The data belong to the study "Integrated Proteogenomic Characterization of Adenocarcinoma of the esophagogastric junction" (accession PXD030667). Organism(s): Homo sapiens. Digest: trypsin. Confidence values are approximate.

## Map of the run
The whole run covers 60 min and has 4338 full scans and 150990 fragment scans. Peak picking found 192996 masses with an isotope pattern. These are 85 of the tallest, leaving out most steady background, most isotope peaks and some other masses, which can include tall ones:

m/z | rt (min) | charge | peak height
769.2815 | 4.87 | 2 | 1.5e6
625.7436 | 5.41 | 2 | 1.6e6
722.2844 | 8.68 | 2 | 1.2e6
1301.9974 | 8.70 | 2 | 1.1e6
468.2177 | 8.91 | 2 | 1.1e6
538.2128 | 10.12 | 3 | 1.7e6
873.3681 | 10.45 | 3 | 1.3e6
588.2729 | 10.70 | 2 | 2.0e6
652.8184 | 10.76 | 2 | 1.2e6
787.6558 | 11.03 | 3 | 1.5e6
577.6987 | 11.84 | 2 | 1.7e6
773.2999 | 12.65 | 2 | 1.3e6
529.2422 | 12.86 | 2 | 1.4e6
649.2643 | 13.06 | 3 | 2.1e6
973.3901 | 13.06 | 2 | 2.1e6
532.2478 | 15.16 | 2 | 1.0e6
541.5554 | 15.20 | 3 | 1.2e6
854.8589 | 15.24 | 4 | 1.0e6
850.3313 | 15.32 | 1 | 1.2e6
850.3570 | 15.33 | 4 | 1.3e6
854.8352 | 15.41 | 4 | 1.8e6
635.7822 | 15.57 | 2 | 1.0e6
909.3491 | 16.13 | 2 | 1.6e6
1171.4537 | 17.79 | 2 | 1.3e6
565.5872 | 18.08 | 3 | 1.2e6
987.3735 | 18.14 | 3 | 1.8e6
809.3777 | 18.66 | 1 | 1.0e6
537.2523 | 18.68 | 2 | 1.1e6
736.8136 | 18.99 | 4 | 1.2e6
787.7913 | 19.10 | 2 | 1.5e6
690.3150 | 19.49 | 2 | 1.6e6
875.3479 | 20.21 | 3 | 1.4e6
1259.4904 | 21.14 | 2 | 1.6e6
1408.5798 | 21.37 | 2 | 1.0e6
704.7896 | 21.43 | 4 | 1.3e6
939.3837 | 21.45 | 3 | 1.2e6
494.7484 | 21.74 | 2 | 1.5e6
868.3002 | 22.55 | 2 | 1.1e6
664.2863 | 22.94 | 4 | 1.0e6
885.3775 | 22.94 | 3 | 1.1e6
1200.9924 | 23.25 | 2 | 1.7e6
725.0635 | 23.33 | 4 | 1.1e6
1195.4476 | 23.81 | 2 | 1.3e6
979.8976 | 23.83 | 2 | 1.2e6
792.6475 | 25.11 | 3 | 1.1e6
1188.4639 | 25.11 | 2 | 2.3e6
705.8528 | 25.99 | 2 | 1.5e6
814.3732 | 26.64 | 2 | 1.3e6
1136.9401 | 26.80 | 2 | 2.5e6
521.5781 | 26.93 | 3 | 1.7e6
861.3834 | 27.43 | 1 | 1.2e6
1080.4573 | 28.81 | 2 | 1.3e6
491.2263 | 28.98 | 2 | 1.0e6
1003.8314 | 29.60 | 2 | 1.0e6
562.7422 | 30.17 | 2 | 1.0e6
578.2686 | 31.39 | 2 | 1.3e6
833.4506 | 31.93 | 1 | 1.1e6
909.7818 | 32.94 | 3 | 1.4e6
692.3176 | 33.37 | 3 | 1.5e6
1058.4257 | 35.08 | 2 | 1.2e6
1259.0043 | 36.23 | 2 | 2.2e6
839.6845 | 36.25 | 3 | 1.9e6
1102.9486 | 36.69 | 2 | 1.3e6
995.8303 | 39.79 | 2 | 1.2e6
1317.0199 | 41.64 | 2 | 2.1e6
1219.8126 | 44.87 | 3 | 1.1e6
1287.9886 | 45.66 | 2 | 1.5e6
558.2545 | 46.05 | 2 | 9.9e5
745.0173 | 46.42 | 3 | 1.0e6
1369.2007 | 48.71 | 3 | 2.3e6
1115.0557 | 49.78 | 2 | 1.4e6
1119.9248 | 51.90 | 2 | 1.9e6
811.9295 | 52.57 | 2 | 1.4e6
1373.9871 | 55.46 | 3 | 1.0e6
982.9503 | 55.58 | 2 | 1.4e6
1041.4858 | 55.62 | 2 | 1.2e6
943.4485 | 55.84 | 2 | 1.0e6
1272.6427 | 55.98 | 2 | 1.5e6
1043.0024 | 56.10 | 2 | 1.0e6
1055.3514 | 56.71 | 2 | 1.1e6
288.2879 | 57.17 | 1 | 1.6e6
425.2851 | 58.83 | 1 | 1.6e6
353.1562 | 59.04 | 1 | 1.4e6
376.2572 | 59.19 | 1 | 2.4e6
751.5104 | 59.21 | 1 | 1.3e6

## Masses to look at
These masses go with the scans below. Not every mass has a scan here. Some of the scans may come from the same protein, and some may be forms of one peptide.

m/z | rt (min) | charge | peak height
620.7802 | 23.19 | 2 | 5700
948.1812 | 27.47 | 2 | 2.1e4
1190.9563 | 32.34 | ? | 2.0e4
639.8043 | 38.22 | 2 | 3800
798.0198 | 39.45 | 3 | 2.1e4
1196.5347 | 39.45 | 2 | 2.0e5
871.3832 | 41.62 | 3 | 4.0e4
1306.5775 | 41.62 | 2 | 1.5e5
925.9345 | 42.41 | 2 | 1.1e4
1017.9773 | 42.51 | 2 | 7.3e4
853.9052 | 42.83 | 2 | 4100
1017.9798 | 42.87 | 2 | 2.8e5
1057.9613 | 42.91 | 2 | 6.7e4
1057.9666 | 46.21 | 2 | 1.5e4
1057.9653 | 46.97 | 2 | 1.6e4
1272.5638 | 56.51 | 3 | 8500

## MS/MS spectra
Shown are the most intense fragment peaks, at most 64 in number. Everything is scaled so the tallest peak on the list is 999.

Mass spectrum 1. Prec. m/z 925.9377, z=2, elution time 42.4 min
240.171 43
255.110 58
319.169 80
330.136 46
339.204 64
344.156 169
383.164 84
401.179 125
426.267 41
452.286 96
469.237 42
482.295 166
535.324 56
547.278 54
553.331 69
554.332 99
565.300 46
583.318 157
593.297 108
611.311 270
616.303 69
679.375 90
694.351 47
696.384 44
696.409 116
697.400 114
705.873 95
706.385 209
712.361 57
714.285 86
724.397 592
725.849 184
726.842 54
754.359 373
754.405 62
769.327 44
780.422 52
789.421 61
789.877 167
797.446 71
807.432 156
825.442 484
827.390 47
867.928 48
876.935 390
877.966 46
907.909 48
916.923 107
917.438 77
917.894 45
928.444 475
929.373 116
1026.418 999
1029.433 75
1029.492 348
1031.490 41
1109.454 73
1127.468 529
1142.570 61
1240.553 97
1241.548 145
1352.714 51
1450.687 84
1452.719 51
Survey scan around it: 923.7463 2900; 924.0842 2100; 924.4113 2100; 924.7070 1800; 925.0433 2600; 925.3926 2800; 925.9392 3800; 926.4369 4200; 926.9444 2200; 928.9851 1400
Call: SGGAAGPLLTPSQS(+79.97)LDGSR
How sure: 90%
Assigned peaks:
240.171 43 unassigned
255.110 58 b4-H2O+
319.169 80 y3+
330.136 46 unassigned
339.204 64 int(AGPL)
344.156 169 b5+
383.164 84 b6-H2O+
401.179 125 b6+
426.267 41 unassigned
452.286 96 unassigned
469.237 42 unassigned
482.295 166 unassigned
535.324 56 unassigned
547.278 54 y5+
553.331 69 unassigned
554.332 99 unassigned
565.300 46 unassigned
583.318 157 a8+
593.297 108 b8-H2O+
611.311 270 b8+
616.303 69 y6-H3PO4+
679.375 90 unassigned
694.351 47 unassigned
696.384 44 unassigned
696.409 116 unassigned
697.400 114 unassigned
705.873 95 unassigned
706.385 209 b9-H2O+
712.361 57 unassigned
714.285 86 y6+
724.397 592 b9+
725.849 184 y13++
726.842 54 unassigned
754.359 373 y14++
754.405 62 unassigned
769.327 44 unassigned
780.422 52 unassigned
789.421 61 unassigned
789.877 167 y15++
797.446 71 a10+
807.432 156 b10-H2O+
825.442 484 b10+
827.390 47 unassigned
867.928 48 unassigned
876.935 390 p-H3PO4++
877.966 46 unassigned
907.909 48 unassigned
916.923 107 p-H2O++
917.438 77 unassigned
917.894 45 unassigned
928.444 475 y9-H3PO4+
929.373 116 y8+
1026.418 999 y9+
1029.433 75 unassigned
1029.492 348 y10-H3PO4+
1031.490 41 unassigned
1109.454 73 y10-H2O+
1127.468 529 y10+
1142.570 61 y11-H3PO4+
1240.553 97 y11+
1241.548 145 y11+ isotope
1352.714 51 y13-H3PO4+
1450.687 84 y13+
1452.719 51 unassigned

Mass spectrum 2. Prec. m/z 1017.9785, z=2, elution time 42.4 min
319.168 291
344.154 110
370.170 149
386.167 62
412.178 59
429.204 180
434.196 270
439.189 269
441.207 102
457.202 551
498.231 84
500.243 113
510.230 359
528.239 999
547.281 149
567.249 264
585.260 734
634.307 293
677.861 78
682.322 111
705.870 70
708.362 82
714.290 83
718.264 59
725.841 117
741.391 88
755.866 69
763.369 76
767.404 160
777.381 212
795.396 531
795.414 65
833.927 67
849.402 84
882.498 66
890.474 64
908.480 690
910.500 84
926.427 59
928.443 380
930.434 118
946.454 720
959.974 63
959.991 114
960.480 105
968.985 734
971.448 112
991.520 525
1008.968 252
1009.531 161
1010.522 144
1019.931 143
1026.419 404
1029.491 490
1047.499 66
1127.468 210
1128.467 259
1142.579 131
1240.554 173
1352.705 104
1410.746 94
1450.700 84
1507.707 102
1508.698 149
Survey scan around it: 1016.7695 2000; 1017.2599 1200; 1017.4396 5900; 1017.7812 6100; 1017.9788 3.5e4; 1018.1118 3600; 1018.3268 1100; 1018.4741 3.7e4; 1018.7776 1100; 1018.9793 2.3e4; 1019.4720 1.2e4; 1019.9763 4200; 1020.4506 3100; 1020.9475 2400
Relative to scan 1, this peptide measures about 184.08 Da heavier. The peaks in common include that scan's y3+, y5+, y9+, y10+, y11+, y13+ and y13++. Shifted by that mass: scan 1's b5+ to 528.239 (b7+ here), b6+ to 585.260 (b8+ here), b8+ to 795.396 (b10+ here), b9+ to 908.480 (b11+ here), b10+ to 1009.531 (b12+ here).
Call: SPSGGAAGPLLTPS(+79.97)QSLDGSR
How sure: 85%
Other contenders: SPSGGAAGPLLTPSQS(+79.97)LDGSR (15%)
Assigned peaks under the best match:
319.168 291 y3+
344.154 110 unassigned
370.170 149 int(PSGGA)
386.167 62 b5+
412.178 59 unassigned
429.204 180 a6+
434.196 270 y4+
439.189 269 b6-H2O+
441.207 102 int(PSGGAA)
457.202 551 b6+
498.231 84 unassigned
500.243 113 a7+
510.230 359 b7-H2O+
528.239 999 b7+
547.281 149 y5+
567.249 264 b8-H2O+
585.260 734 b8+
634.307 293 y6+
677.861 78 unassigned
682.322 111 unassigned
705.870 70 unassigned
708.362 82 unassigned
714.290 83 unassigned
718.264 59 unassigned
725.841 117 y13++
741.391 88 unassigned
755.866 69 unassigned
763.369 76 unassigned
767.404 160 a10+
777.381 212 b10-H2O+
795.396 531 b10+
795.414 65 unassigned
833.927 67 unassigned
849.402 84 unassigned
882.498 66 unassigned
890.474 64 b11-H2O+
908.480 690 b11+
910.500 84 unassigned
926.427 59 unassigned
928.443 380 y9-H3PO4+
930.434 118 unassigned
946.454 720 unassigned
959.974 63 unassigned
959.991 114 unassigned
960.480 105 unassigned
968.985 734 p-H3PO4++
971.448 112 unassigned
991.520 525 b12-H2O+
1008.968 252 p-H2O++
1009.531 161 b12+
1010.522 144 unassigned
1019.931 143 unassigned
1026.419 404 y9+
1029.491 490 y10-H3PO4+
1047.499 66 unassigned
1127.468 210 y10+
1128.467 259 y10+ isotope
1142.579 131 y11-H3PO4+
1240.554 173 y11+
1352.705 104 y13-H3PO4+
1410.746 94 unassigned
1450.700 84 y13+
1507.707 102 y14+
1508.698 149 y14+ isotope

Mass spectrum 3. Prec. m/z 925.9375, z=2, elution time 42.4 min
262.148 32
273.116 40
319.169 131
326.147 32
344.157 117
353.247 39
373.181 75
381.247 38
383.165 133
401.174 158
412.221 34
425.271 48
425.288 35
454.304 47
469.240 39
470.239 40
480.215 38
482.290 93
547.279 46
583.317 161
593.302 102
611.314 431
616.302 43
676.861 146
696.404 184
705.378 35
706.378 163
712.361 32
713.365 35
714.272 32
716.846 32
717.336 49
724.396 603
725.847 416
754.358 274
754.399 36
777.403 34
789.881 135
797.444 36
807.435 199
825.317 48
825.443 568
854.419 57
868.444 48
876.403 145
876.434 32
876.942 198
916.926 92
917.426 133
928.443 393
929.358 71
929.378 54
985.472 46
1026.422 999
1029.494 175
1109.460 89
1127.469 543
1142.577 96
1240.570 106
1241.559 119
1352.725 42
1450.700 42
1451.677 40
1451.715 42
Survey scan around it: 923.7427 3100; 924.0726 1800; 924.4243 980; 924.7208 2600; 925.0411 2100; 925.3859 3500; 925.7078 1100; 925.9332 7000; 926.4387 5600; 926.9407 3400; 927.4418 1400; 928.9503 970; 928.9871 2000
The same precursor as scan 1 and at about the same time. The peaks in common include scan 1's y8+, y9+, y10+, y11+, y13+, y13++, y14++ and y15++.
Call: SGGAAGPLLTPSQS(+79.97)LDGSR
How sure: 98%
Assigned peaks:
262.148 32 y2+
273.116 40 b4+
319.169 131 y3+
326.147 32 b5-H2O+
344.157 117 b5+
353.247 39 unassigned
373.181 75 a6+
381.247 38 int(GPLL)
383.165 133 b6-H2O+
401.174 158 b6+
412.221 34 unassigned
425.271 48 int(PLLT)
425.288 35 unassigned
454.304 47 unassigned
469.240 39 unassigned
470.239 40 unassigned
480.215 38 b7-H2O+
482.290 93 unassigned
547.279 46 y5+
583.317 161 a8+
593.302 102 b8-H2O+
611.314 431 b8+
616.302 43 y6-H3PO4+
676.861 146 y13-H3PO4++
696.404 184 a9+
705.378 35 y14-H3PO4++
706.378 163 b9-H2O+
712.361 32 unassigned
713.365 35 unassigned
714.272 32 y6+
716.846 32 y13-H2O++
717.336 49 y13-NH3++
724.396 603 b9+
725.847 416 y13++
754.358 274 y14++
754.399 36 unassigned
777.403 34 unassigned
789.881 135 y15++
797.444 36 a10+
807.435 199 b10-H2O+
825.317 48 y7-NH3+
825.443 568 b10+
854.419 57 unassigned
868.444 48 unassigned
876.403 145 unassigned
876.434 32 unassigned
876.942 198 p-H3PO4++
916.926 92 p-H2O++
917.426 133 p-NH3++
928.443 393 y9-H3PO4+
929.358 71 unassigned
929.378 54 y8+
985.472 46 unassigned
1026.422 999 y9+
1029.494 175 y10-H3PO4+
1109.460 89 y10-H2O+
1127.469 543 y10+
1142.577 96 y11-H3PO4+
1240.570 106 y11+
1241.559 119 unassigned
1352.725 42 y13-H3PO4+
1450.700 42 y13+
1451.677 40 unassigned
1451.715 42 y13+ isotope

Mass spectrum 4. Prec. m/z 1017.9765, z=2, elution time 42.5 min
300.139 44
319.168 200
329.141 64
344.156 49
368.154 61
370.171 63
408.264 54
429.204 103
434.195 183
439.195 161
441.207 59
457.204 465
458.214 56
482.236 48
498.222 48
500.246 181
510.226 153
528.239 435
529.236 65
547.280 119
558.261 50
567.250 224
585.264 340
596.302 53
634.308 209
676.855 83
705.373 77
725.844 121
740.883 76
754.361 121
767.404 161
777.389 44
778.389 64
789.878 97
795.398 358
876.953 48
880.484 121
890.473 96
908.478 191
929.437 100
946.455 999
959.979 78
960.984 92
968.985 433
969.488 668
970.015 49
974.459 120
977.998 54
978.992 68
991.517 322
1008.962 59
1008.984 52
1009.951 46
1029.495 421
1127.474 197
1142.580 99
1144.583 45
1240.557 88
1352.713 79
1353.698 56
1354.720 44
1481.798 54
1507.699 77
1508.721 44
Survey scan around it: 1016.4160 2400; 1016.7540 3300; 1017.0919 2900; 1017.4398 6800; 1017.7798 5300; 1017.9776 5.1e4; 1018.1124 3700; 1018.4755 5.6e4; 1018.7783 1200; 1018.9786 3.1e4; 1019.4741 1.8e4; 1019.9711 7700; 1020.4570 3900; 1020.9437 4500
Same precursor as scan 2 and at about the same time. A modification may sit on another residue here, which would move the fragments between the two sites. Shared peaks include that scan's y3+, y4+, y5+, y6+, y10+, y11+, y13++ and y14+.
Call: SPSGGAAGPLLT(+79.97)PSQSLDGSR
How sure: 99%
Assigned peaks:
300.139 44 unassigned
319.168 200 y3+
329.141 64 b4+
344.156 49 unassigned
368.154 61 b5-H2O+
370.171 63 int(PSGGA)
408.264 54 unassigned
429.204 103 a6+
434.195 183 y4+
439.195 161 b6-H2O+
441.207 59 int(PSGGAA)
457.204 465 b6+
458.214 56 unassigned
482.236 48 unassigned
498.222 48 unassigned
500.246 181 a7+
510.226 153 b7-H2O+
528.239 435 b7+
529.236 65 unassigned
547.280 119 y5+
558.261 50 unassigned
567.250 224 b8-H2O+
585.264 340 b8+
596.302 53 unassigned
634.308 209 y6+
676.855 83 y13-H3PO4++
705.373 77 y14-H3PO4++
725.844 121 y13++
740.883 76 y15-H3PO4++
754.361 121 y14++
767.404 161 a10+
777.389 44 b10-H2O+
778.389 64 unassigned
789.878 97 y15++
795.398 358 b10+
876.953 48 y19-H3PO4++
880.484 121 a11+
890.473 96 b11-H2O+
908.478 191 b11+
929.437 100 y9-NH3+
946.455 999 y9+
959.979 78 unassigned
960.984 92 unassigned
968.985 433 p-H3PO4++
969.488 668 p-H3PO4++ isotope
970.015 49 unassigned
974.459 120 y20++
977.998 54 unassigned
978.992 68 unassigned
991.517 322 b12-H3PO4+
1008.962 59 unassigned
1008.984 52 p-H2O++
1009.951 46 unassigned
1029.495 421 y10-H3PO4+
1127.474 197 y10+
1142.580 99 y11-H3PO4+
1144.583 45 unassigned
1240.557 88 y11+
1352.713 79 y13-H3PO4+
1353.698 56 unassigned
1354.720 44 unassigned
1481.798 54 unassigned
1507.699 77 y14+
1508.721 44 unassigned

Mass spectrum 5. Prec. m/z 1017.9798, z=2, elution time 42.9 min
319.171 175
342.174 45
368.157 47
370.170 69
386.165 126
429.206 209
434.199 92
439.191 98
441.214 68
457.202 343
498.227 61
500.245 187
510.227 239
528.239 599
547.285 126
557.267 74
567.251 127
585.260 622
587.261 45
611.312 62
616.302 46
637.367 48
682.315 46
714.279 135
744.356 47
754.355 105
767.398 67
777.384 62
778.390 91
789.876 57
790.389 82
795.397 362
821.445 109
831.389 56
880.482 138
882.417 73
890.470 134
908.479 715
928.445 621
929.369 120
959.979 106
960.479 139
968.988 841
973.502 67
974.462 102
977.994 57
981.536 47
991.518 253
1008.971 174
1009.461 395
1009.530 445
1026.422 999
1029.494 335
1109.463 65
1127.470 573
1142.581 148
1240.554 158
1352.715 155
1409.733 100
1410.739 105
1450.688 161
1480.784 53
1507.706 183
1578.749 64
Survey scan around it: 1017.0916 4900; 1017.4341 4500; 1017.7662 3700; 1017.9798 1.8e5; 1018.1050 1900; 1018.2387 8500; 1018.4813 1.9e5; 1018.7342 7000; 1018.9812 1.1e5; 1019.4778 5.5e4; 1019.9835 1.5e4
The same precursor as scan 2 and at about the same time. A modification may sit on another residue here, which would move the fragments between the two sites. Recurring here: that scan's y3+, y4+, y5+, y9+, y10+, y11+, y13+ and y14+.
Call: SPSGGAAGPLLTPSQS(+79.97)LDGSR
How sure: 98%
Assigned peaks:
319.171 175 y3+
342.174 45 unassigned
368.157 47 b5-H2O+
370.170 69 int(PSGGA)
386.165 126 b5+
429.206 209 a6+
434.199 92 y4+
439.191 98 b6-H2O+
441.214 68 unassigned
457.202 343 b6+
498.227 61 unassigned
500.245 187 a7+
510.227 239 b7-H2O+
528.239 599 b7+
547.285 126 y5+
557.267 74 a8+
567.251 127 b8-H2O+
585.260 622 b8+
587.261 45 unassigned
611.312 62 unassigned
616.302 46 y6-H3PO4+
637.367 48 unassigned
682.315 46 b9+
714.279 135 y6+
744.356 47 y7-H3PO4+
754.355 105 y14++
767.398 67 a10+
777.384 62 b10-H2O+
778.390 91 unassigned
789.876 57 y15++
790.389 82 unassigned
795.397 362 b10+
821.445 109 unassigned
831.389 56 y8-H3PO4+
880.482 138 a11+
882.417 73 y18++
890.470 134 b11-H2O+
908.479 715 b11+
928.445 621 y9-H3PO4+
929.369 120 y8+
959.979 106 unassigned
960.479 139 unassigned
968.988 841 p-H3PO4++
973.502 67 unassigned
974.462 102 y20++
977.994 57 unassigned
981.536 47 a12+
991.518 253 b12-H2O+
1008.971 174 p-H2O++
1009.461 395 p-NH3++
1009.530 445 b12+
1026.422 999 y9+
1029.494 335 y10-H3PO4+
1109.463 65 y10-H2O+
1127.470 573 y10+
1142.581 148 y11-H3PO4+
1240.554 158 y11+
1352.715 155 y13-H3PO4+
1409.733 100 y14-H3PO4+
1410.739 105 y14-H3PO4+ isotope
1450.688 161 y13+
1480.784 53 unassigned
1507.706 183 y14+
1578.749 64 y15+

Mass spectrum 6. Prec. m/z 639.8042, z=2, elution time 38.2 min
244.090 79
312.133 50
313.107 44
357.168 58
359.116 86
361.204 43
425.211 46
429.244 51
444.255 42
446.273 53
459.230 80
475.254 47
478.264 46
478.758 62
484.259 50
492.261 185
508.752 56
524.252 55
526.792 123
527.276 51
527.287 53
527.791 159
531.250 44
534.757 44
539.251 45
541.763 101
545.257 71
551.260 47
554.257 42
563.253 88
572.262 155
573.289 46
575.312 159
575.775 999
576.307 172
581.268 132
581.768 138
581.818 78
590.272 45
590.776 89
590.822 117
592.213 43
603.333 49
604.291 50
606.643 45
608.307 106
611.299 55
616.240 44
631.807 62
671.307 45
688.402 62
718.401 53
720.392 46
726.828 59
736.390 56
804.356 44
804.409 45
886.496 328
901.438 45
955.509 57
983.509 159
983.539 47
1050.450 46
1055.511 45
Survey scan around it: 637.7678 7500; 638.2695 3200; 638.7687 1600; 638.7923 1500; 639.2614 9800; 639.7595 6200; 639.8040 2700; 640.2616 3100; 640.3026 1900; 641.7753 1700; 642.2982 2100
Call: GAPS(+79.97)PTLELASR
How sure: 99%
Assigned peaks:
244.090 79 unassigned
312.133 50 unassigned
313.107 44 unassigned
357.168 58 unassigned
359.116 86 unassigned
361.204 43 unassigned
425.211 46 unassigned
429.244 51 y4-NH3+
444.255 42 unassigned
446.273 53 y4+
459.230 80 unassigned
475.254 47 unassigned
478.264 46 y9-H3PO4++
478.758 62 unassigned
484.259 50 unassigned
492.261 185 unassigned
508.752 56 unassigned
524.252 55 unassigned
526.792 123 y10-H3PO4++
527.276 51 unassigned
527.287 53 unassigned
527.791 159 unassigned
531.250 44 unassigned
534.757 44 unassigned
539.251 45 unassigned
541.763 101 unassigned
545.257 71 unassigned
551.260 47 unassigned
554.257 42 unassigned
563.253 88 unassigned
572.262 155 unassigned
573.289 46 unassigned
575.312 159 y5+
575.775 999 y10++
576.307 172 unassigned
581.268 132 unassigned
581.768 138 unassigned
581.818 78 unassigned
590.272 45 unassigned
590.776 89 unassigned
590.822 117 p-H3PO4++
592.213 43 unassigned
603.333 49 unassigned
604.291 50 unassigned
606.643 45 unassigned
608.307 106 unassigned
611.299 55 y11++
616.240 44 unassigned
631.807 62 unassigned
671.307 45 unassigned
688.402 62 y6+
718.401 53 unassigned
720.392 46 unassigned
726.828 59 unassigned
736.390 56 unassigned
804.356 44 unassigned
804.409 45 unassigned
886.496 328 y8+
901.438 45 unassigned
955.509 57 y9-H3PO4+
983.509 159 unassigned
983.539 47 unassigned
1050.450 46 unassigned
1055.511 45 unassigned

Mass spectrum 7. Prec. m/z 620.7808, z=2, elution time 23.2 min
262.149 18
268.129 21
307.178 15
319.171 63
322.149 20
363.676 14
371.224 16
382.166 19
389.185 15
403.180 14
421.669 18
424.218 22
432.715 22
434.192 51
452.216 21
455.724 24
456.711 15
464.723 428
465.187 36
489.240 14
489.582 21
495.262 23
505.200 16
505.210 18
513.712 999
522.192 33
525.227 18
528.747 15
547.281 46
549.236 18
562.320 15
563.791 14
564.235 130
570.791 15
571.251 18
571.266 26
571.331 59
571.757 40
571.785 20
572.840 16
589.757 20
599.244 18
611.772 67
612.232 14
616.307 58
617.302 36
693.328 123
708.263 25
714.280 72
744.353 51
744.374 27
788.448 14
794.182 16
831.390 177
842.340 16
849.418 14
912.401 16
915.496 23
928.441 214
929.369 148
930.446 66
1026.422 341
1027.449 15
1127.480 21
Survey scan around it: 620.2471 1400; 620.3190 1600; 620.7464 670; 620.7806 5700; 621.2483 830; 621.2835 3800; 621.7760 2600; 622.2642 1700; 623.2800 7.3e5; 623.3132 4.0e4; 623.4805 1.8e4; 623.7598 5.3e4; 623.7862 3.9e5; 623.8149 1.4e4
Relative to scan 3, this peptide measures about 610.31 Da lighter. Recurring here: scan 3's y2+, y3+, y5+, y6+, y8+, y9+ and y10+.
Call: LTPSQS(+79.97)LDGSR
How sure: 99%
Assigned peaks:
262.149 18 y2+
268.129 21 unassigned
307.178 15 unassigned
319.171 63 y3+
322.149 20 unassigned
363.676 14 unassigned
371.224 16 unassigned
382.166 19 unassigned
389.185 15 unassigned
403.180 14 unassigned
421.669 18 y7++
424.218 22 unassigned
432.715 22 unassigned
434.192 51 y4+
452.216 21 unassigned
455.724 24 unassigned
456.711 15 unassigned
464.723 428 y9-H3PO4++
465.187 36 y8++
489.240 14 unassigned
489.582 21 unassigned
495.262 23 unassigned
505.200 16 y9-NH3++
505.210 18 unassigned
513.712 999 y9++
522.192 33 unassigned
525.227 18 unassigned
528.747 15 unassigned
547.281 46 y5+
549.236 18 unassigned
562.320 15 unassigned
563.791 14 unassigned
564.235 130 y10++
570.791 15 unassigned
571.251 18 unassigned
571.266 26 unassigned
571.331 59 unassigned
571.757 40 unassigned
571.785 20 p-H3PO4++
572.840 16 unassigned
589.757 20 unassigned
599.244 18 unassigned
611.772 67 p-H2O++
612.232 14 unassigned
616.307 58 y6-H3PO4+
617.302 36 unassigned
693.328 123 unassigned
708.263 25 unassigned
714.280 72 y6+
744.353 51 y7-H3PO4+
744.374 27 unassigned
788.448 14 unassigned
794.182 16 unassigned
831.390 177 y8-H3PO4+
842.340 16 y7+
849.418 14 unassigned
912.401 16 unassigned
915.496 23 unassigned
928.441 214 y9-H3PO4+
929.369 148 y8+
930.446 66 unassigned
1026.422 341 y9+
1027.449 15 unassigned
1127.480 21 y10+

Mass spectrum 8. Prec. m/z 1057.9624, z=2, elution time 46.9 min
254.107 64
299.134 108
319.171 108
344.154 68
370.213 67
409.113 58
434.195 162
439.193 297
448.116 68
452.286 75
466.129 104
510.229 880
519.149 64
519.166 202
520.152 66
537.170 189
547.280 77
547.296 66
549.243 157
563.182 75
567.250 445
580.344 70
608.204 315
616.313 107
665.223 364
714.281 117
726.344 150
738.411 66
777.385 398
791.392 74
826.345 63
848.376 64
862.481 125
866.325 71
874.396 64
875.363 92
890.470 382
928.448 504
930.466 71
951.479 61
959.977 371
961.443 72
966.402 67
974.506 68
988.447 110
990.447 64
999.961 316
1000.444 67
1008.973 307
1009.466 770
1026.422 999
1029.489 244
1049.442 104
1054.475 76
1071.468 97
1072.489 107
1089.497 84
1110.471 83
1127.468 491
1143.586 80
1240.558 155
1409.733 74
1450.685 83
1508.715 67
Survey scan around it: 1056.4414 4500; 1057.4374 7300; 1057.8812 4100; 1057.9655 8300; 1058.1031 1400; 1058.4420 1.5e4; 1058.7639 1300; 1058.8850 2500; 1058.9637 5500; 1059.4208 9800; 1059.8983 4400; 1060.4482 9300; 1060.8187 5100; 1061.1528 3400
Against scan 5, this peptide measures about 79.97 Da heavier. Recurring here: that scan's y3+, y4+, y5+, y6+, y9+, y10+, y11+ and y13+. Moved by the same mass: that scan's b5+ to 466.129, b6+ to 537.170, b7+ to 608.204, b8+ to 665.223, b10+ to 875.363.
Call: S(+79.97)PSGGAAGPLLTPSQS(+79.97)LDGSR
How sure: 90%
Assigned peaks:
254.107 64 unassigned
299.134 108 int(PSGG)
319.171 108 y3+
344.154 68 unassigned
370.213 67 unassigned
409.113 58 b4+
434.195 162 y4+
439.193 297 b6-H3PO4+
448.116 68 b5-H2O+
452.286 75 unassigned
466.129 104 b5+
510.229 880 b7-H3PO4+
519.149 64 unassigned
519.166 202 b6-H2O+
520.152 66 unassigned
537.170 189 b6+
547.280 77 y5+
547.296 66 unassigned
549.243 157 unassigned
563.182 75 unassigned
567.250 445 b8-H3PO4+
580.344 70 unassigned
608.204 315 b7+
616.313 107 y6-H3PO4+
665.223 364 b8+
714.281 117 y6+
726.344 150 unassigned
738.411 66 unassigned
777.385 398 b10-H3PO4+
791.392 74 unassigned
826.345 63 unassigned
848.376 64 unassigned
862.481 125 unassigned
866.325 71 unassigned
874.396 64 unassigned
875.363 92 b10+
890.470 382 b11-H3PO4+
928.448 504 y9-H3PO4+
930.466 71 unassigned
951.479 61 unassigned
959.977 371 unassigned
961.443 72 unassigned
966.402 67 unassigned
974.506 68 unassigned
988.447 110 b11+
990.447 64 unassigned
999.961 316 unassigned
1000.444 67 unassigned
1008.973 307 p-H3PO4++
1009.466 770 unassigned
1026.422 999 y9+
1029.489 244 y10-H3PO4+
1049.442 104 p-NH3++
1054.475 76 unassigned
1071.468 97 b12-H2O+
1072.489 107 unassigned
1089.497 84 b12+
1110.471 83 unassigned
1127.468 491 y10+
1143.586 80 unassigned
1240.558 155 y11+
1409.733 74 y14-H3PO4+
1450.685 83 y13+
1508.715 67 unassigned

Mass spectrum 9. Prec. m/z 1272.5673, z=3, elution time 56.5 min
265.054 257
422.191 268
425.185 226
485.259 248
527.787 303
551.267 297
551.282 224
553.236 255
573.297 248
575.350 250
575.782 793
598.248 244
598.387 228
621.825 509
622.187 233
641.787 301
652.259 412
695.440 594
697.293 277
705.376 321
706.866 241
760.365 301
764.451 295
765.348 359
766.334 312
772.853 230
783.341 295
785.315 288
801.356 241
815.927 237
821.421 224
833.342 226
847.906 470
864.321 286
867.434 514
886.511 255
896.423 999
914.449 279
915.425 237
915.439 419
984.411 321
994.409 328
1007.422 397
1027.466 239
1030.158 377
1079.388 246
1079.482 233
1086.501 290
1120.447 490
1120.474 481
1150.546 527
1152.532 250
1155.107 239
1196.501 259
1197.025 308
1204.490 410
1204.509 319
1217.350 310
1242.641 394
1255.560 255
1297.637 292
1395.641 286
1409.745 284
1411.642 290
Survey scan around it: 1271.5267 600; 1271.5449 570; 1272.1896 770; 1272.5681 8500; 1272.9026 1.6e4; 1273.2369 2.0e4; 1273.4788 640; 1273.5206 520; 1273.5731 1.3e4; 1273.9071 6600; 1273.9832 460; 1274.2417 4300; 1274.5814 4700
Call: EGSLGDELLPLGYSEPEQQEGAS(+79.97)AGAPS(+79.97)PTLELASR
How sure: 30%
Other contenders: EGSLGDELLPLGYS(+79.97)EPEQQEGASAGAPS(+79.97)PTLELASR (15%)
Assigned peaks under the best match:
265.054 257 unassigned
422.191 268 unassigned
425.185 226 unassigned
485.259 248 unassigned
527.787 303 unassigned
551.267 297 unassigned
551.282 224 unassigned
553.236 255 unassigned
573.297 248 unassigned
575.350 250 unassigned
575.782 793 y10++
598.248 244 unassigned
598.387 228 unassigned
621.825 509 unassigned
622.187 233 unassigned
641.787 301 unassigned
652.259 412 unassigned
695.440 594 unassigned
697.293 277 unassigned
705.376 321 unassigned
706.866 241 unassigned
760.365 301 unassigned
764.451 295 unassigned
765.348 359 unassigned
766.334 312 unassigned
772.853 230 unassigned
783.341 295 b8-H2O+
785.315 288 unassigned
801.356 241 b8+
815.927 237 unassigned
821.421 224 unassigned
833.342 226 unassigned
847.906 470 unassigned
864.321 286 unassigned
867.434 514 unassigned
886.511 255 y8+
896.423 999 b9-H2O+
914.449 279 b9+
915.425 237 unassigned
915.439 419 unassigned
984.411 321 unassigned
994.409 328 unassigned
1007.422 397 unassigned
1027.466 239 unassigned
1030.158 377 unassigned
1079.388 246 unassigned
1079.482 233 y21-H3PO4++
1086.501 290 unassigned
1120.447 490 unassigned
1120.474 481 unassigned
1150.546 527 y10+
1152.532 250 unassigned
1155.107 239 unassigned
1196.501 259 unassigned
1197.025 308 unassigned
1204.490 410 unassigned
1204.509 319 unassigned
1217.350 310 unassigned
1242.641 394 unassigned
1255.560 255 unassigned
1297.637 292 unassigned
1395.641 286 unassigned
1409.745 284 unassigned
1411.642 290 unassigned

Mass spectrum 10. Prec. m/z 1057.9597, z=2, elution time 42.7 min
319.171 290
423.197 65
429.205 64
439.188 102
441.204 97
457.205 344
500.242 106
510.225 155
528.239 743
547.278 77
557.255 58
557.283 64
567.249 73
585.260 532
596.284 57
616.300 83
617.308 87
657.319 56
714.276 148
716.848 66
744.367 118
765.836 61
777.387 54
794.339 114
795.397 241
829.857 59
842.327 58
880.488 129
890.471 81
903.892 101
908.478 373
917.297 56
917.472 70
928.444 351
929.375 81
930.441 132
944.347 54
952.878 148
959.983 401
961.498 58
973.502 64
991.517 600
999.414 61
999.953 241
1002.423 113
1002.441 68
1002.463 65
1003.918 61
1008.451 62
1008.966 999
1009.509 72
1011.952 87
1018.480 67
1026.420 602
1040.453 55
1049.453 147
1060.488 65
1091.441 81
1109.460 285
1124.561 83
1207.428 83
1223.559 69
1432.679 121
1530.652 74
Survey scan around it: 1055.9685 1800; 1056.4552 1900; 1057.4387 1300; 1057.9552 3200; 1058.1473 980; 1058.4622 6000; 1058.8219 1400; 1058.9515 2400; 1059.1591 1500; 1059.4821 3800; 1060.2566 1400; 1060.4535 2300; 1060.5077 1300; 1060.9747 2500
Same precursor as scan 8, but 4 min earlier. A modification may sit on another residue here, which would move the fragments between the two sites. Shared peaks include that scan's y3+, y5+, y6+ and y9+.
Call: SPSGGAAGPLLT(+79.97)PSQS(+79.97)LDGSR
How sure: 98%
Assigned peaks:
319.171 290 y3+
423.197 65 unassigned
429.205 64 a6+
439.188 102 b6-H2O+
441.204 97 int(PSGGAA)
457.205 344 b6+
500.242 106 a7+
510.225 155 b7-H2O+
528.239 743 b7+
547.278 77 y5+
557.255 58 unassigned
557.283 64 unassigned
567.249 73 b8-H2O+
585.260 532 b8+
596.284 57 unassigned
616.300 83 y6-H3PO4+
617.308 87 unassigned
657.319 56 unassigned
714.276 148 y6+
716.848 66 y13-H3PO4++
744.367 118 y7-H3PO4+
765.836 61 y13++
777.387 54 b10-H2O+
794.339 114 y14++
795.397 241 b10+
829.857 59 y15++
842.327 58 y7+
880.488 129 a11+
890.471 81 b11-H2O+
903.892 101 unassigned
908.478 373 b11+
917.297 56 unassigned
917.472 70 unassigned
928.444 351 y9-H3PO4+
929.375 81 y8+
930.441 132 unassigned
944.347 54 unassigned
952.878 148 unassigned
959.983 401 unassigned
961.498 58 unassigned
973.502 64 unassigned
991.517 600 b12-H3PO4+
999.414 61 unassigned
999.953 241 unassigned
1002.423 113 unassigned
1002.441 68 unassigned
1002.463 65 unassigned
1003.918 61 unassigned
1008.451 62 unassigned
1008.966 999 p-H3PO4++
1009.509 72 unassigned
1011.952 87 unassigned
1018.480 67 unassigned
1026.420 602 y9+
1040.453 55 unassigned
1049.453 147 p-NH3++
1060.488 65 unassigned
1091.441 81 unassigned
1109.460 285 y10-H3PO4+
1124.561 83 unassigned
1207.428 83 y10+
1223.559 69 unassigned
1432.679 121 y13-H3PO4+
1530.652 74 y13+

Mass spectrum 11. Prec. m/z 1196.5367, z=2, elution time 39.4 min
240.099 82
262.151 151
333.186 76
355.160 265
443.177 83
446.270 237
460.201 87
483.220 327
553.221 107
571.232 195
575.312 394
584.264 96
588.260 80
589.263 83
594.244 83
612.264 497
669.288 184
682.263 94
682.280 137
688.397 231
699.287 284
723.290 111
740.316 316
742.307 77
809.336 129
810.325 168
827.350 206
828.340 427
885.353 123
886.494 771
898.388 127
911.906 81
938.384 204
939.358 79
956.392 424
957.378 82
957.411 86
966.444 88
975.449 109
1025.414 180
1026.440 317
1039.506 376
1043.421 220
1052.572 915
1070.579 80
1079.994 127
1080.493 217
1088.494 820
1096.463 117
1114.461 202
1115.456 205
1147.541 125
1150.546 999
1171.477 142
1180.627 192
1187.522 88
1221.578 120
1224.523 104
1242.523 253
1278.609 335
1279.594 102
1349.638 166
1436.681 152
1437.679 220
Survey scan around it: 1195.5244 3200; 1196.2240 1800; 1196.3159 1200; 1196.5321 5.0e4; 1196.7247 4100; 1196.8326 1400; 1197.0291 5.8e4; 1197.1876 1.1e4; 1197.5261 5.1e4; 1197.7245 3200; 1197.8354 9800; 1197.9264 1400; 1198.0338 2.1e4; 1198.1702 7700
Against scan 6, the neutral mass is about 1113.46 Da heavier. Recurring here: that scan's y4+, y5+, y6+ and y8+.
Call: SEPEQQEGASAGAPS(+79.97)PTLELASR
How sure: 99%
Assigned peaks:
240.099 82 unassigned
262.151 151 y2+
333.186 76 y3+
355.160 265 int(PEQ)
443.177 83 b4+
446.270 237 y4+
460.201 87 unassigned
483.220 327 int(PEQQ)
553.221 107 b5-H2O+
571.232 195 b5+
575.312 394 y5+
584.264 96 unassigned
588.260 80 unassigned
589.263 83 unassigned
594.244 83 unassigned
612.264 497 int(PEQQE)
669.288 184 unassigned
682.263 94 b6-NH3+
682.280 137 unassigned
688.397 231 y6+
699.287 284 b6+
723.290 111 unassigned
740.316 316 unassigned
742.307 77 unassigned
809.336 129 unassigned
810.325 168 b7-H2O+
827.350 206 unassigned
828.340 427 b7+
885.353 123 b8+
886.494 771 y8+
898.388 127 unassigned
911.906 81 unassigned
938.384 204 b9-H2O+
939.358 79 b9-NH3+
956.392 424 b9+
957.378 82 unassigned
957.411 86 unassigned
966.444 88 y19-H2O++
975.449 109 y19++
1025.414 180 b10-H2O+
1026.440 317 unassigned
1039.506 376 y21-H3PO4++
1043.421 220 b10+
1052.572 915 y10-H3PO4+
1070.579 80 unassigned
1079.994 127 y21-NH3++
1080.493 217 y21-NH3++ isotope
1088.494 820 y21++
1096.463 117 b11-H2O+
1114.461 202 b11+
1115.456 205 b11+ isotope
1147.541 125 p-H3PO4++
1150.546 999 y10+
1171.477 142 b12+
1180.627 192 y12-H3PO4+
1187.522 88 p-H2O++
1221.578 120 y11+
1224.523 104 b13-H2O+
1242.523 253 b13+
1278.609 335 y12+
1279.594 102 unassigned
1349.638 166 y13+
1436.681 152 y14+
1437.679 220 y14+ isotope

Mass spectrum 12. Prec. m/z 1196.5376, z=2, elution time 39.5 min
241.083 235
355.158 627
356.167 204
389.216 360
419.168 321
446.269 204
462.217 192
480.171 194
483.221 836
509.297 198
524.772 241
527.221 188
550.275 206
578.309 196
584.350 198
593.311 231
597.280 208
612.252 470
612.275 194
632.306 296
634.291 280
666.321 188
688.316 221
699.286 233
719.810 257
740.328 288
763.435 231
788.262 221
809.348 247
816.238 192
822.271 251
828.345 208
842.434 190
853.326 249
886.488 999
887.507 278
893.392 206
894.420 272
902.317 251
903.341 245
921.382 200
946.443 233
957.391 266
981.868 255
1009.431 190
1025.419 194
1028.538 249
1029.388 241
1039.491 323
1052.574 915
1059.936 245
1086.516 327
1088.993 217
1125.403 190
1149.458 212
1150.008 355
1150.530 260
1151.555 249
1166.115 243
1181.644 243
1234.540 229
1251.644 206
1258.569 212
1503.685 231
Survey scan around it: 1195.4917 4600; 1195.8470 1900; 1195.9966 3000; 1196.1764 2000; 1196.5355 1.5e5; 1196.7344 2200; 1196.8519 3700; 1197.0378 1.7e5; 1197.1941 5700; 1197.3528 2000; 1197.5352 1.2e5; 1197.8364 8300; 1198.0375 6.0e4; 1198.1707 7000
Same precursor as scan 11 and at about the same time. The peaks in common include scan 11's b6+, b7+, y4+, y8+ and y10+.
Call: SEPEQQEGASAGAPS(+79.97)PTLELASR
How sure: 75%
Assigned peaks:
241.083 235 unassigned
355.158 627 int(PEQ)
356.167 204 unassigned
389.216 360 unassigned
419.168 321 unassigned
446.269 204 y4+
462.217 192 unassigned
480.171 194 unassigned
483.221 836 unassigned
509.297 198 unassigned
524.772 241 unassigned
527.221 188 unassigned
550.275 206 unassigned
578.309 196 unassigned
584.350 198 unassigned
593.311 231 unassigned
597.280 208 unassigned
612.252 470 int(PEQQE)
612.275 194 unassigned
632.306 296 unassigned
634.291 280 unassigned
666.321 188 y13-H2O++
688.316 221 unassigned
699.286 233 b6+
719.810 257 unassigned
740.328 288 unassigned
763.435 231 unassigned
788.262 221 unassigned
809.348 247 unassigned
816.238 192 unassigned
822.271 251 unassigned
828.345 208 b7+
842.434 190 unassigned
853.326 249 unassigned
886.488 999 y8+
887.507 278 unassigned
893.392 206 unassigned
894.420 272 unassigned
902.317 251 unassigned
903.341 245 unassigned
921.382 200 unassigned
946.443 233 unassigned
957.391 266 unassigned
981.868 255 unassigned
1009.431 190 unassigned
1025.419 194 b10-H2O+
1028.538 249 unassigned
1029.388 241 unassigned
1039.491 323 y21-H3PO4++
1052.574 915 y10-H3PO4+
1059.936 245 unassigned
1086.516 327 unassigned
1088.993 217 unassigned
1125.403 190 unassigned
1149.458 212 unassigned
1150.008 355 unassigned
1150.530 260 y10+
1151.555 249 unassigned
1166.115 243 unassigned
1181.644 243 unassigned
1234.540 229 unassigned
1251.644 206 y13-H3PO4+
1258.569 212 unassigned
1503.685 231 unassigned

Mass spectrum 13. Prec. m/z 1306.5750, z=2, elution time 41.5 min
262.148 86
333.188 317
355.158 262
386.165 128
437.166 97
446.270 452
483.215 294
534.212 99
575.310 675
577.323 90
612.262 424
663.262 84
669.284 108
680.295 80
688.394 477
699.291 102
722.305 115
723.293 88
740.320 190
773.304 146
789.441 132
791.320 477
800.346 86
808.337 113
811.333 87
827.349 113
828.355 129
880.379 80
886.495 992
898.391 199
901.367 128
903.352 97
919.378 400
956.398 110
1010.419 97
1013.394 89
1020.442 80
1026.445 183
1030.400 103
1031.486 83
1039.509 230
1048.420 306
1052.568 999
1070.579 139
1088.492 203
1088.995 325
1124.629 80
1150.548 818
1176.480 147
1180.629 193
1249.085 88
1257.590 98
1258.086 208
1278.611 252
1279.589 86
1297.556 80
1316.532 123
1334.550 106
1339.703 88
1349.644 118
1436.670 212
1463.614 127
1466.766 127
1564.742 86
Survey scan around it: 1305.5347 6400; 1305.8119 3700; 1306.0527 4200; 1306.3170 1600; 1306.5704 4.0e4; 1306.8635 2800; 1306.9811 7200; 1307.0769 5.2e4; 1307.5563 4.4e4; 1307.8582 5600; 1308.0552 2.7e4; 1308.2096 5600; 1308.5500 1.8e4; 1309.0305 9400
Compared with scan 11, this peptide measures about 220.08 Da heavier. Shared peaks include that scan's y5+, y6+, y8+, y10+, y12+, y13+, y14+ and y21++. Shifted by that mass: that scan's b4+ to 663.262 (b6+ here), b5+ to 791.320 (b7+ here), b6+ to 919.378 (b8+ here), b7+ to 1048.420 (b9+ here), b9+ to 1176.480 (b11+ here).
Call: GYSEPEQQEGASAGAPS(+79.97)PTLELASR
How sure: 99%
Assigned peaks:
262.148 86 y2+
333.188 317 y3+
355.158 262 int(PEQ)
386.165 128 int(EQQ)
437.166 97 b4+
446.270 452 y4+
483.215 294 int(PEQQ)
534.212 99 b5+
575.310 675 y5+
577.323 90 unassigned
612.262 424 int(PEQQE)
663.262 84 b6+
669.284 108 int(PEQQEG)
680.295 80 unassigned
688.394 477 y6+
699.291 102 unassigned
722.305 115 unassigned
723.293 88 unassigned
740.320 190 unassigned
773.304 146 b7-H2O+
789.441 132 y7+
791.320 477 b7+
800.346 86 unassigned
808.337 113 unassigned
811.333 87 unassigned
827.349 113 unassigned
828.355 129 unassigned
880.379 80 unassigned
886.495 992 y8+
898.391 199 unassigned
901.367 128 b8-H2O+
903.352 97 unassigned
919.378 400 b8+
956.398 110 unassigned
1010.419 97 unassigned
1013.394 89 unassigned
1020.442 80 unassigned
1026.445 183 unassigned
1030.400 103 b9-H2O+
1031.486 83 unassigned
1039.509 230 y21-H3PO4++
1048.420 306 b9+
1052.568 999 y10-H3PO4+
1070.579 139 unassigned
1088.492 203 y21++
1088.995 325 y21++ isotope
1124.629 80 unassigned
1150.548 818 y10+
1176.480 147 b11+
1180.629 193 y12-H3PO4+
1249.085 88 unassigned
1257.590 98 p-H3PO4++
1258.086 208 p-H3PO4++ isotope
1278.611 252 y12+
1279.589 86 unassigned
1297.556 80 p-H2O++
1316.532 123 b13-H2O+
1334.550 106 b13+
1339.703 88 unassigned
1349.644 118 y13+
1436.670 212 y14+
1463.614 127 unassigned
1466.766 127 y16-H3PO4+
1564.742 86 y16+

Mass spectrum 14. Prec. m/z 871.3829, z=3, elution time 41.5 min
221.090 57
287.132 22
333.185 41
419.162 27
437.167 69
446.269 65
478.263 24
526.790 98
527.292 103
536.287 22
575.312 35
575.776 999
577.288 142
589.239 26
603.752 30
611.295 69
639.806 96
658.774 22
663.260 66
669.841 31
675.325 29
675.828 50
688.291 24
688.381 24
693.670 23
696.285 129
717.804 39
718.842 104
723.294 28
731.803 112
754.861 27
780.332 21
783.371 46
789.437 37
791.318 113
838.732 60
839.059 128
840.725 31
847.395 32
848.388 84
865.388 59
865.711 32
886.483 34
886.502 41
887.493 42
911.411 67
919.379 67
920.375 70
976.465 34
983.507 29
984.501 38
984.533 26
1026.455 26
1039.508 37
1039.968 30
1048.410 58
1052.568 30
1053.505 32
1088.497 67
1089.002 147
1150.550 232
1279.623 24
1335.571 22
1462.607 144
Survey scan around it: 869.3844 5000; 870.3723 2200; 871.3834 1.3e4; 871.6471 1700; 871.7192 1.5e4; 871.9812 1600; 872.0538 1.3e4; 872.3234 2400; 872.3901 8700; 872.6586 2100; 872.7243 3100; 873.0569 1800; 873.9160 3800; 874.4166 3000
Same neutral mass as scan 13, in a different charge state and at about the same time. Shared peaks include that scan's b9+, y3+, y4+, y5+, y7+, y8+, y10+ and y21++.
Call: GYSEPEQQEGASAGAPS(+79.97)PTLELASR
How sure: 99%
Assigned peaks:
221.090 57 b2+
287.132 22 int(GASA)
333.185 41 y3+
419.162 27 b4-H2O+
437.167 69 b4+
446.269 65 y4+
478.263 24 y9-H3PO4++
526.790 98 y10-H3PO4++
527.292 103 y10-H3PO4++ isotope
536.287 22 unassigned
575.312 35 y5+
575.776 999 y10++
577.288 142 unassigned
589.239 26 unassigned
603.752 30 unassigned
611.295 69 y11++
639.806 96 y12++
658.774 22 unassigned
663.260 66 b6+
669.841 31 unassigned
675.325 29 y13++
675.828 50 unassigned
688.291 24 unassigned
688.381 24 unassigned
693.670 23 unassigned
696.285 129 unassigned
717.804 39 unassigned
718.842 104 y14++
723.294 28 unassigned
731.803 112 unassigned
754.861 27 unassigned
780.332 21 unassigned
783.371 46 unassigned
789.437 37 y7+
791.318 113 b7+
838.732 60 p-H3PO4+++
839.059 128 p-H3PO4+++ isotope
840.725 31 unassigned
847.395 32 y17++
848.388 84 unassigned
865.388 59 p-H2O+++
865.711 32 p-NH3+++
886.483 34 unassigned
886.502 41 y8+
887.493 42 unassigned
911.411 67 y18++
919.379 67 b8+
920.375 70 b8+ isotope
976.465 34 unassigned
983.507 29 unassigned
984.501 38 unassigned
984.533 26 unassigned
1026.455 26 unassigned
1039.508 37 y21-H3PO4++
1039.968 30 y20++
1048.410 58 b9+
1052.568 30 y10-H3PO4+
1053.505 32 y9+
1088.497 67 y21++
1089.002 147 y21++ isotope
1150.550 232 y10+
1279.623 24 unassigned
1335.571 22 unassigned
1462.607 144 b15+

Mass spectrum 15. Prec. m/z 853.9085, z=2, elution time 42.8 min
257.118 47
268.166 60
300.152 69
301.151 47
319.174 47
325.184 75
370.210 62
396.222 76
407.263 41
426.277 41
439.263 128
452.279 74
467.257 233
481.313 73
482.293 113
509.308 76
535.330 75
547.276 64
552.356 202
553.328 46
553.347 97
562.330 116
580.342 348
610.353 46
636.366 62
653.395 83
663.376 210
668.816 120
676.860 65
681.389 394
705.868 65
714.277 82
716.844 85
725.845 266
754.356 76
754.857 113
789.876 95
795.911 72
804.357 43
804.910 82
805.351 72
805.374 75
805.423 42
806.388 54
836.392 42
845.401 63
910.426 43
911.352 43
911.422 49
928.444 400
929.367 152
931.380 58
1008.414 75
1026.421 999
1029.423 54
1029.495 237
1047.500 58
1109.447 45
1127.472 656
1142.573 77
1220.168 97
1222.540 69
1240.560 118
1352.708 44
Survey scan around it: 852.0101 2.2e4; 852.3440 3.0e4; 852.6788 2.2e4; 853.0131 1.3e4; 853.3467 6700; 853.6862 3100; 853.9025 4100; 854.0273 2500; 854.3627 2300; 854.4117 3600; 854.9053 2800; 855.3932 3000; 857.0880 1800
Compared with scan 3, this peptide measures about 144.06 Da lighter. Shared peaks include that scan's y6+, y8+, y9+, y10+, y11+, y13++, y14++ and y15++. Moved by the same mass: that scan's b8+ to 467.257 (b6+ here), b9+ to 580.342 (b7+ here), b10+ to 681.389 (b8+ here).
Call: GAAGPLLTPSQS(+79.97)LDGSR
How sure: 90%
Assigned peaks:
257.118 47 unassigned
268.166 60 int(GPL)
300.152 69 unassigned
301.151 47 unassigned
319.174 47 y3+
325.184 75 unassigned
370.210 62 unassigned
396.222 76 unassigned
407.263 41 unassigned
426.277 41 unassigned
439.263 128 a6+
452.279 74 unassigned
467.257 233 b6+
481.313 73 unassigned
482.293 113 unassigned
509.308 76 unassigned
535.330 75 unassigned
547.276 64 y5+
552.356 202 unassigned
553.328 46 unassigned
553.347 97 unassigned
562.330 116 b7-H2O+
580.342 348 b7+
610.353 46 unassigned
636.366 62 unassigned
653.395 83 a8+
663.376 210 b8-H2O+
668.816 120 unassigned
676.860 65 y13-H3PO4++
681.389 394 b8+
705.868 65 unassigned
714.277 82 y6+
716.844 85 y13-H2O++
725.845 266 y13++
754.356 76 y14++
754.857 113 y14++ isotope
789.876 95 y15++
795.911 72 unassigned
804.357 43 unassigned
804.910 82 p-H3PO4++
805.351 72 unassigned
805.374 75 unassigned
805.423 42 unassigned
806.388 54 unassigned
836.392 42 unassigned
845.401 63 unassigned
910.426 43 unassigned
911.352 43 y8-H2O+
911.422 49 unassigned
928.444 400 y9-H3PO4+
929.367 152 y8+
931.380 58 unassigned
1008.414 75 y9-H2O+
1026.421 999 y9+
1029.423 54 unassigned
1029.495 237 y10-H3PO4+
1047.500 58 unassigned
1109.447 45 y10-H2O+
1127.472 656 y10+
1142.573 77 y11-H3PO4+
1220.168 97 unassigned
1222.540 69 y11-H2O+
1240.560 118 y11+
1352.708 44 y13-H3PO4+

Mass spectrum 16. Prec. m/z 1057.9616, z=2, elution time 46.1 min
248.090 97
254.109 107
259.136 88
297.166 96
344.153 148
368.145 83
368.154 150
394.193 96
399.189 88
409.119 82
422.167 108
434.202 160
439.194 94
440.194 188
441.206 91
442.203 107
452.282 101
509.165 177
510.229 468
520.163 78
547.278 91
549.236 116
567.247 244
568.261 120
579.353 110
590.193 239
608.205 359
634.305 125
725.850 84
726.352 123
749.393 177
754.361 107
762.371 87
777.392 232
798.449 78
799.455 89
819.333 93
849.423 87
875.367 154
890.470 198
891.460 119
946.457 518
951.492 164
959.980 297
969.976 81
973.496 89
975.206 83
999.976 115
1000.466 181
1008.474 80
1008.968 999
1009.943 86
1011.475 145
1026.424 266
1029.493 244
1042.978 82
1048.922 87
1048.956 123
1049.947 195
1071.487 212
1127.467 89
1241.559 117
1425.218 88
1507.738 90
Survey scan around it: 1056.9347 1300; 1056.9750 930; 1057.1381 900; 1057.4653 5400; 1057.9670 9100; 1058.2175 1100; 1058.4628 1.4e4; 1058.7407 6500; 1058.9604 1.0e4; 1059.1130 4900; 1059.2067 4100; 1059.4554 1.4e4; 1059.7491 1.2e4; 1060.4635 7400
The same precursor as scan 8. A modification may sit on another residue here, which would move the fragments between the two sites. Recurring here: that scan's b4+, b7+, b10+, y4+, y5+ and y10+.
Call: S(+79.97)PSGGAAGPLLT(+79.97)PSQSLDGSR
How sure: 95%
Assigned peaks:
248.090 97 unassigned
254.109 107 b3-H3PO4+
259.136 88 unassigned
297.166 96 unassigned
344.153 148 unassigned
368.145 83 unassigned
368.154 150 b5-H3PO4+
394.193 96 unassigned
399.189 88 unassigned
409.119 82 b4+
422.167 108 unassigned
434.202 160 y4+
439.194 94 b6-H3PO4+
440.194 188 unassigned
441.206 91 int(PSGGAA)
442.203 107 unassigned
452.282 101 unassigned
509.165 177 unassigned
510.229 468 b7-H3PO4+
520.163 78 unassigned
547.278 91 y5+
549.236 116 unassigned
567.247 244 b8-H3PO4+
568.261 120 unassigned
579.353 110 unassigned
590.193 239 b7-H2O+
608.205 359 b7+
634.305 125 y6+
725.850 84 y13++
726.352 123 y13++ isotope
749.393 177 unassigned
754.361 107 y14++
762.371 87 y7+
777.392 232 b10-H3PO4+
798.449 78 unassigned
799.455 89 unassigned
819.333 93 unassigned
849.423 87 y8+
875.367 154 b10+
890.470 198 b11-H3PO4+
891.460 119 unassigned
946.457 518 y9+
951.492 164 unassigned
959.980 297 unassigned
969.976 81 unassigned
973.496 89 unassigned
975.206 83 unassigned
999.976 115 unassigned
1000.466 181 unassigned
1008.474 80 unassigned
1008.968 999 p-H3PO4++
1009.943 86 unassigned
1011.475 145 unassigned
1026.424 266 unassigned
1029.493 244 y10-H3PO4+
1042.978 82 unassigned
1048.922 87 unassigned
1048.956 123 p-H2O++
1049.947 195 unassigned
1071.487 212 b12-H3PO4+
1127.467 89 y10+
1241.559 117 unassigned
1425.218 88 unassigned
1507.738 90 y14+

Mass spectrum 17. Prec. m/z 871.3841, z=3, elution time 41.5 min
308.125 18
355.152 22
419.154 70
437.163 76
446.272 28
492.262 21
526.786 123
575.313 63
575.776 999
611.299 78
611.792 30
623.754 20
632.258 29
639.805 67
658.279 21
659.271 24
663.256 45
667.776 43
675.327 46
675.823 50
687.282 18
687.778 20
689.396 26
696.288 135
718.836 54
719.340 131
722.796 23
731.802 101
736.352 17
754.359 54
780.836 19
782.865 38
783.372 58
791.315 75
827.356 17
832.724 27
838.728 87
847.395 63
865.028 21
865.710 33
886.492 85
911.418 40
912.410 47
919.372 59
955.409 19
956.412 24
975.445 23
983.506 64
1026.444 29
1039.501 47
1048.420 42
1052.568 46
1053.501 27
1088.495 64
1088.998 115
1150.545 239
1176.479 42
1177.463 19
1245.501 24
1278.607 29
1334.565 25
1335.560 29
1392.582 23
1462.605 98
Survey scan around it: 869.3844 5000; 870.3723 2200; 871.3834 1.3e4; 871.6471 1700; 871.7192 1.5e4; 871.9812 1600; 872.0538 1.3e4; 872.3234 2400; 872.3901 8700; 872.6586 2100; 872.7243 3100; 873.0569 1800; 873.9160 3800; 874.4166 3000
Same precursor as scan 14 and at about the same time. The peaks in common include scan 14's y10++, y11++, y12++, y13++, y14++, y17++, y18++ and y21++.
Call: GYSEPEQQEGASAGAPS(+79.97)PTLELASR
How sure: 98%
Assigned peaks:
308.125 18 b3+
355.152 22 unassigned
419.154 70 b4-H2O+
437.163 76 b4+
446.272 28 y4+
492.262 21 unassigned
526.786 123 y10-H3PO4++
575.313 63 y5+
575.776 999 y10++
611.299 78 y11++
611.792 30 unassigned
623.754 20 unassigned
632.258 29 unassigned
639.805 67 y12++
658.279 21 unassigned
659.271 24 unassigned
663.256 45 b6+
667.776 43 unassigned
675.327 46 y13++
675.823 50 y13++ isotope
687.282 18 unassigned
687.778 20 unassigned
689.396 26 unassigned
696.288 135 unassigned
718.836 54 y14++
719.340 131 unassigned
722.796 23 unassigned
731.802 101 unassigned
736.352 17 unassigned
754.359 54 y15++
780.836 19 unassigned
782.865 38 y16++
783.372 58 y16++ isotope
791.315 75 b7+
827.356 17 unassigned
832.724 27 unassigned
838.728 87 p-H3PO4+++
847.395 63 y17++
865.028 21 unassigned
865.710 33 p-NH3+++
886.492 85 y8+
911.418 40 y18++
912.410 47 unassigned
919.372 59 b8+
955.409 19 unassigned
956.412 24 unassigned
975.445 23 y19++
983.506 64 unassigned
1026.444 29 unassigned
1039.501 47 y21-H3PO4++
1048.420 42 b9+
1052.568 46 y10-H3PO4+
1053.501 27 y9+
1088.495 64 y21++
1088.998 115 y21++ isotope
1150.545 239 y10+
1176.479 42 b11+
1177.463 19 unassigned
1245.501 24 b12-H2O+
1278.607 29 y12+
1334.565 25 b13+
1335.560 29 b13+ isotope
1392.582 23 unassigned
1462.605 98 b15+

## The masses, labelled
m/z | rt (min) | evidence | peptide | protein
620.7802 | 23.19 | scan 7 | LTPSQS(+79.97)LDGSR | KCTD12
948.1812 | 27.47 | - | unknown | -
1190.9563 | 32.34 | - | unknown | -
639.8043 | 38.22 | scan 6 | GAPS(+79.97)PTLELASR | KCTD12
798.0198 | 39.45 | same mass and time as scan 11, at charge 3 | SEPEQQEGASAGAPS(+79.97)PTLELASR | KCTD12
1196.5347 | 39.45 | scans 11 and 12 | SEPEQQEGASAGAPS(+79.97)PTLELASR | KCTD12
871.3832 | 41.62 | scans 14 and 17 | GYSEPEQQEGASAGAPS(+79.97)PTLELASR | KCTD12
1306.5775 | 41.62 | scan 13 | GYSEPEQQEGASAGAPS(+79.97)PTLELASR | KCTD12
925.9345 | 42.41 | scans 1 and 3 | SGGAAGPLLTPSQS(+79.97)LDGSR | KCTD12
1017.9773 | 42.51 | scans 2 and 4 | SPSGGAAGPLLT(+79.97)PSQSLDGSR | KCTD12
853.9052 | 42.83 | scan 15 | GAAGPLLTPSQS(+79.97)LDGSR | KCTD12
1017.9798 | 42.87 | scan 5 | SPSGGAAGPLLTPSQS(+79.97)LDGSR | KCTD12
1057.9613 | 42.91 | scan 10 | SPSGGAAGPLLT(+79.97)PSQS(+79.97)LDGSR | KCTD12
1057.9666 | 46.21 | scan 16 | S(+79.97)PSGGAAGPLLT(+79.97)PSQSLDGSR | KCTD12
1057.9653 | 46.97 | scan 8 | S(+79.97)PSGGAAGPLLTPSQS(+79.97)LDGSR | KCTD12
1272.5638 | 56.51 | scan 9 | EGSLGDELLPLGYSEPEQQEGAS(+79.97)AGAPS(+79.97)PTLELASR (only a guess) | KCTD12, if the peptide is right

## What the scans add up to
- Scans 1, 2, 3, 4, 5, 6, 7, 8, 10, 11, 13, 14, 15, 16 and 17: 7 peptides of BTB/POZ domain-containing protein KCTD12 (KCTD12, Q96CX2). These scans cover residues 160-205 of its 325 residues. Scans 9 and 12 may belong here too.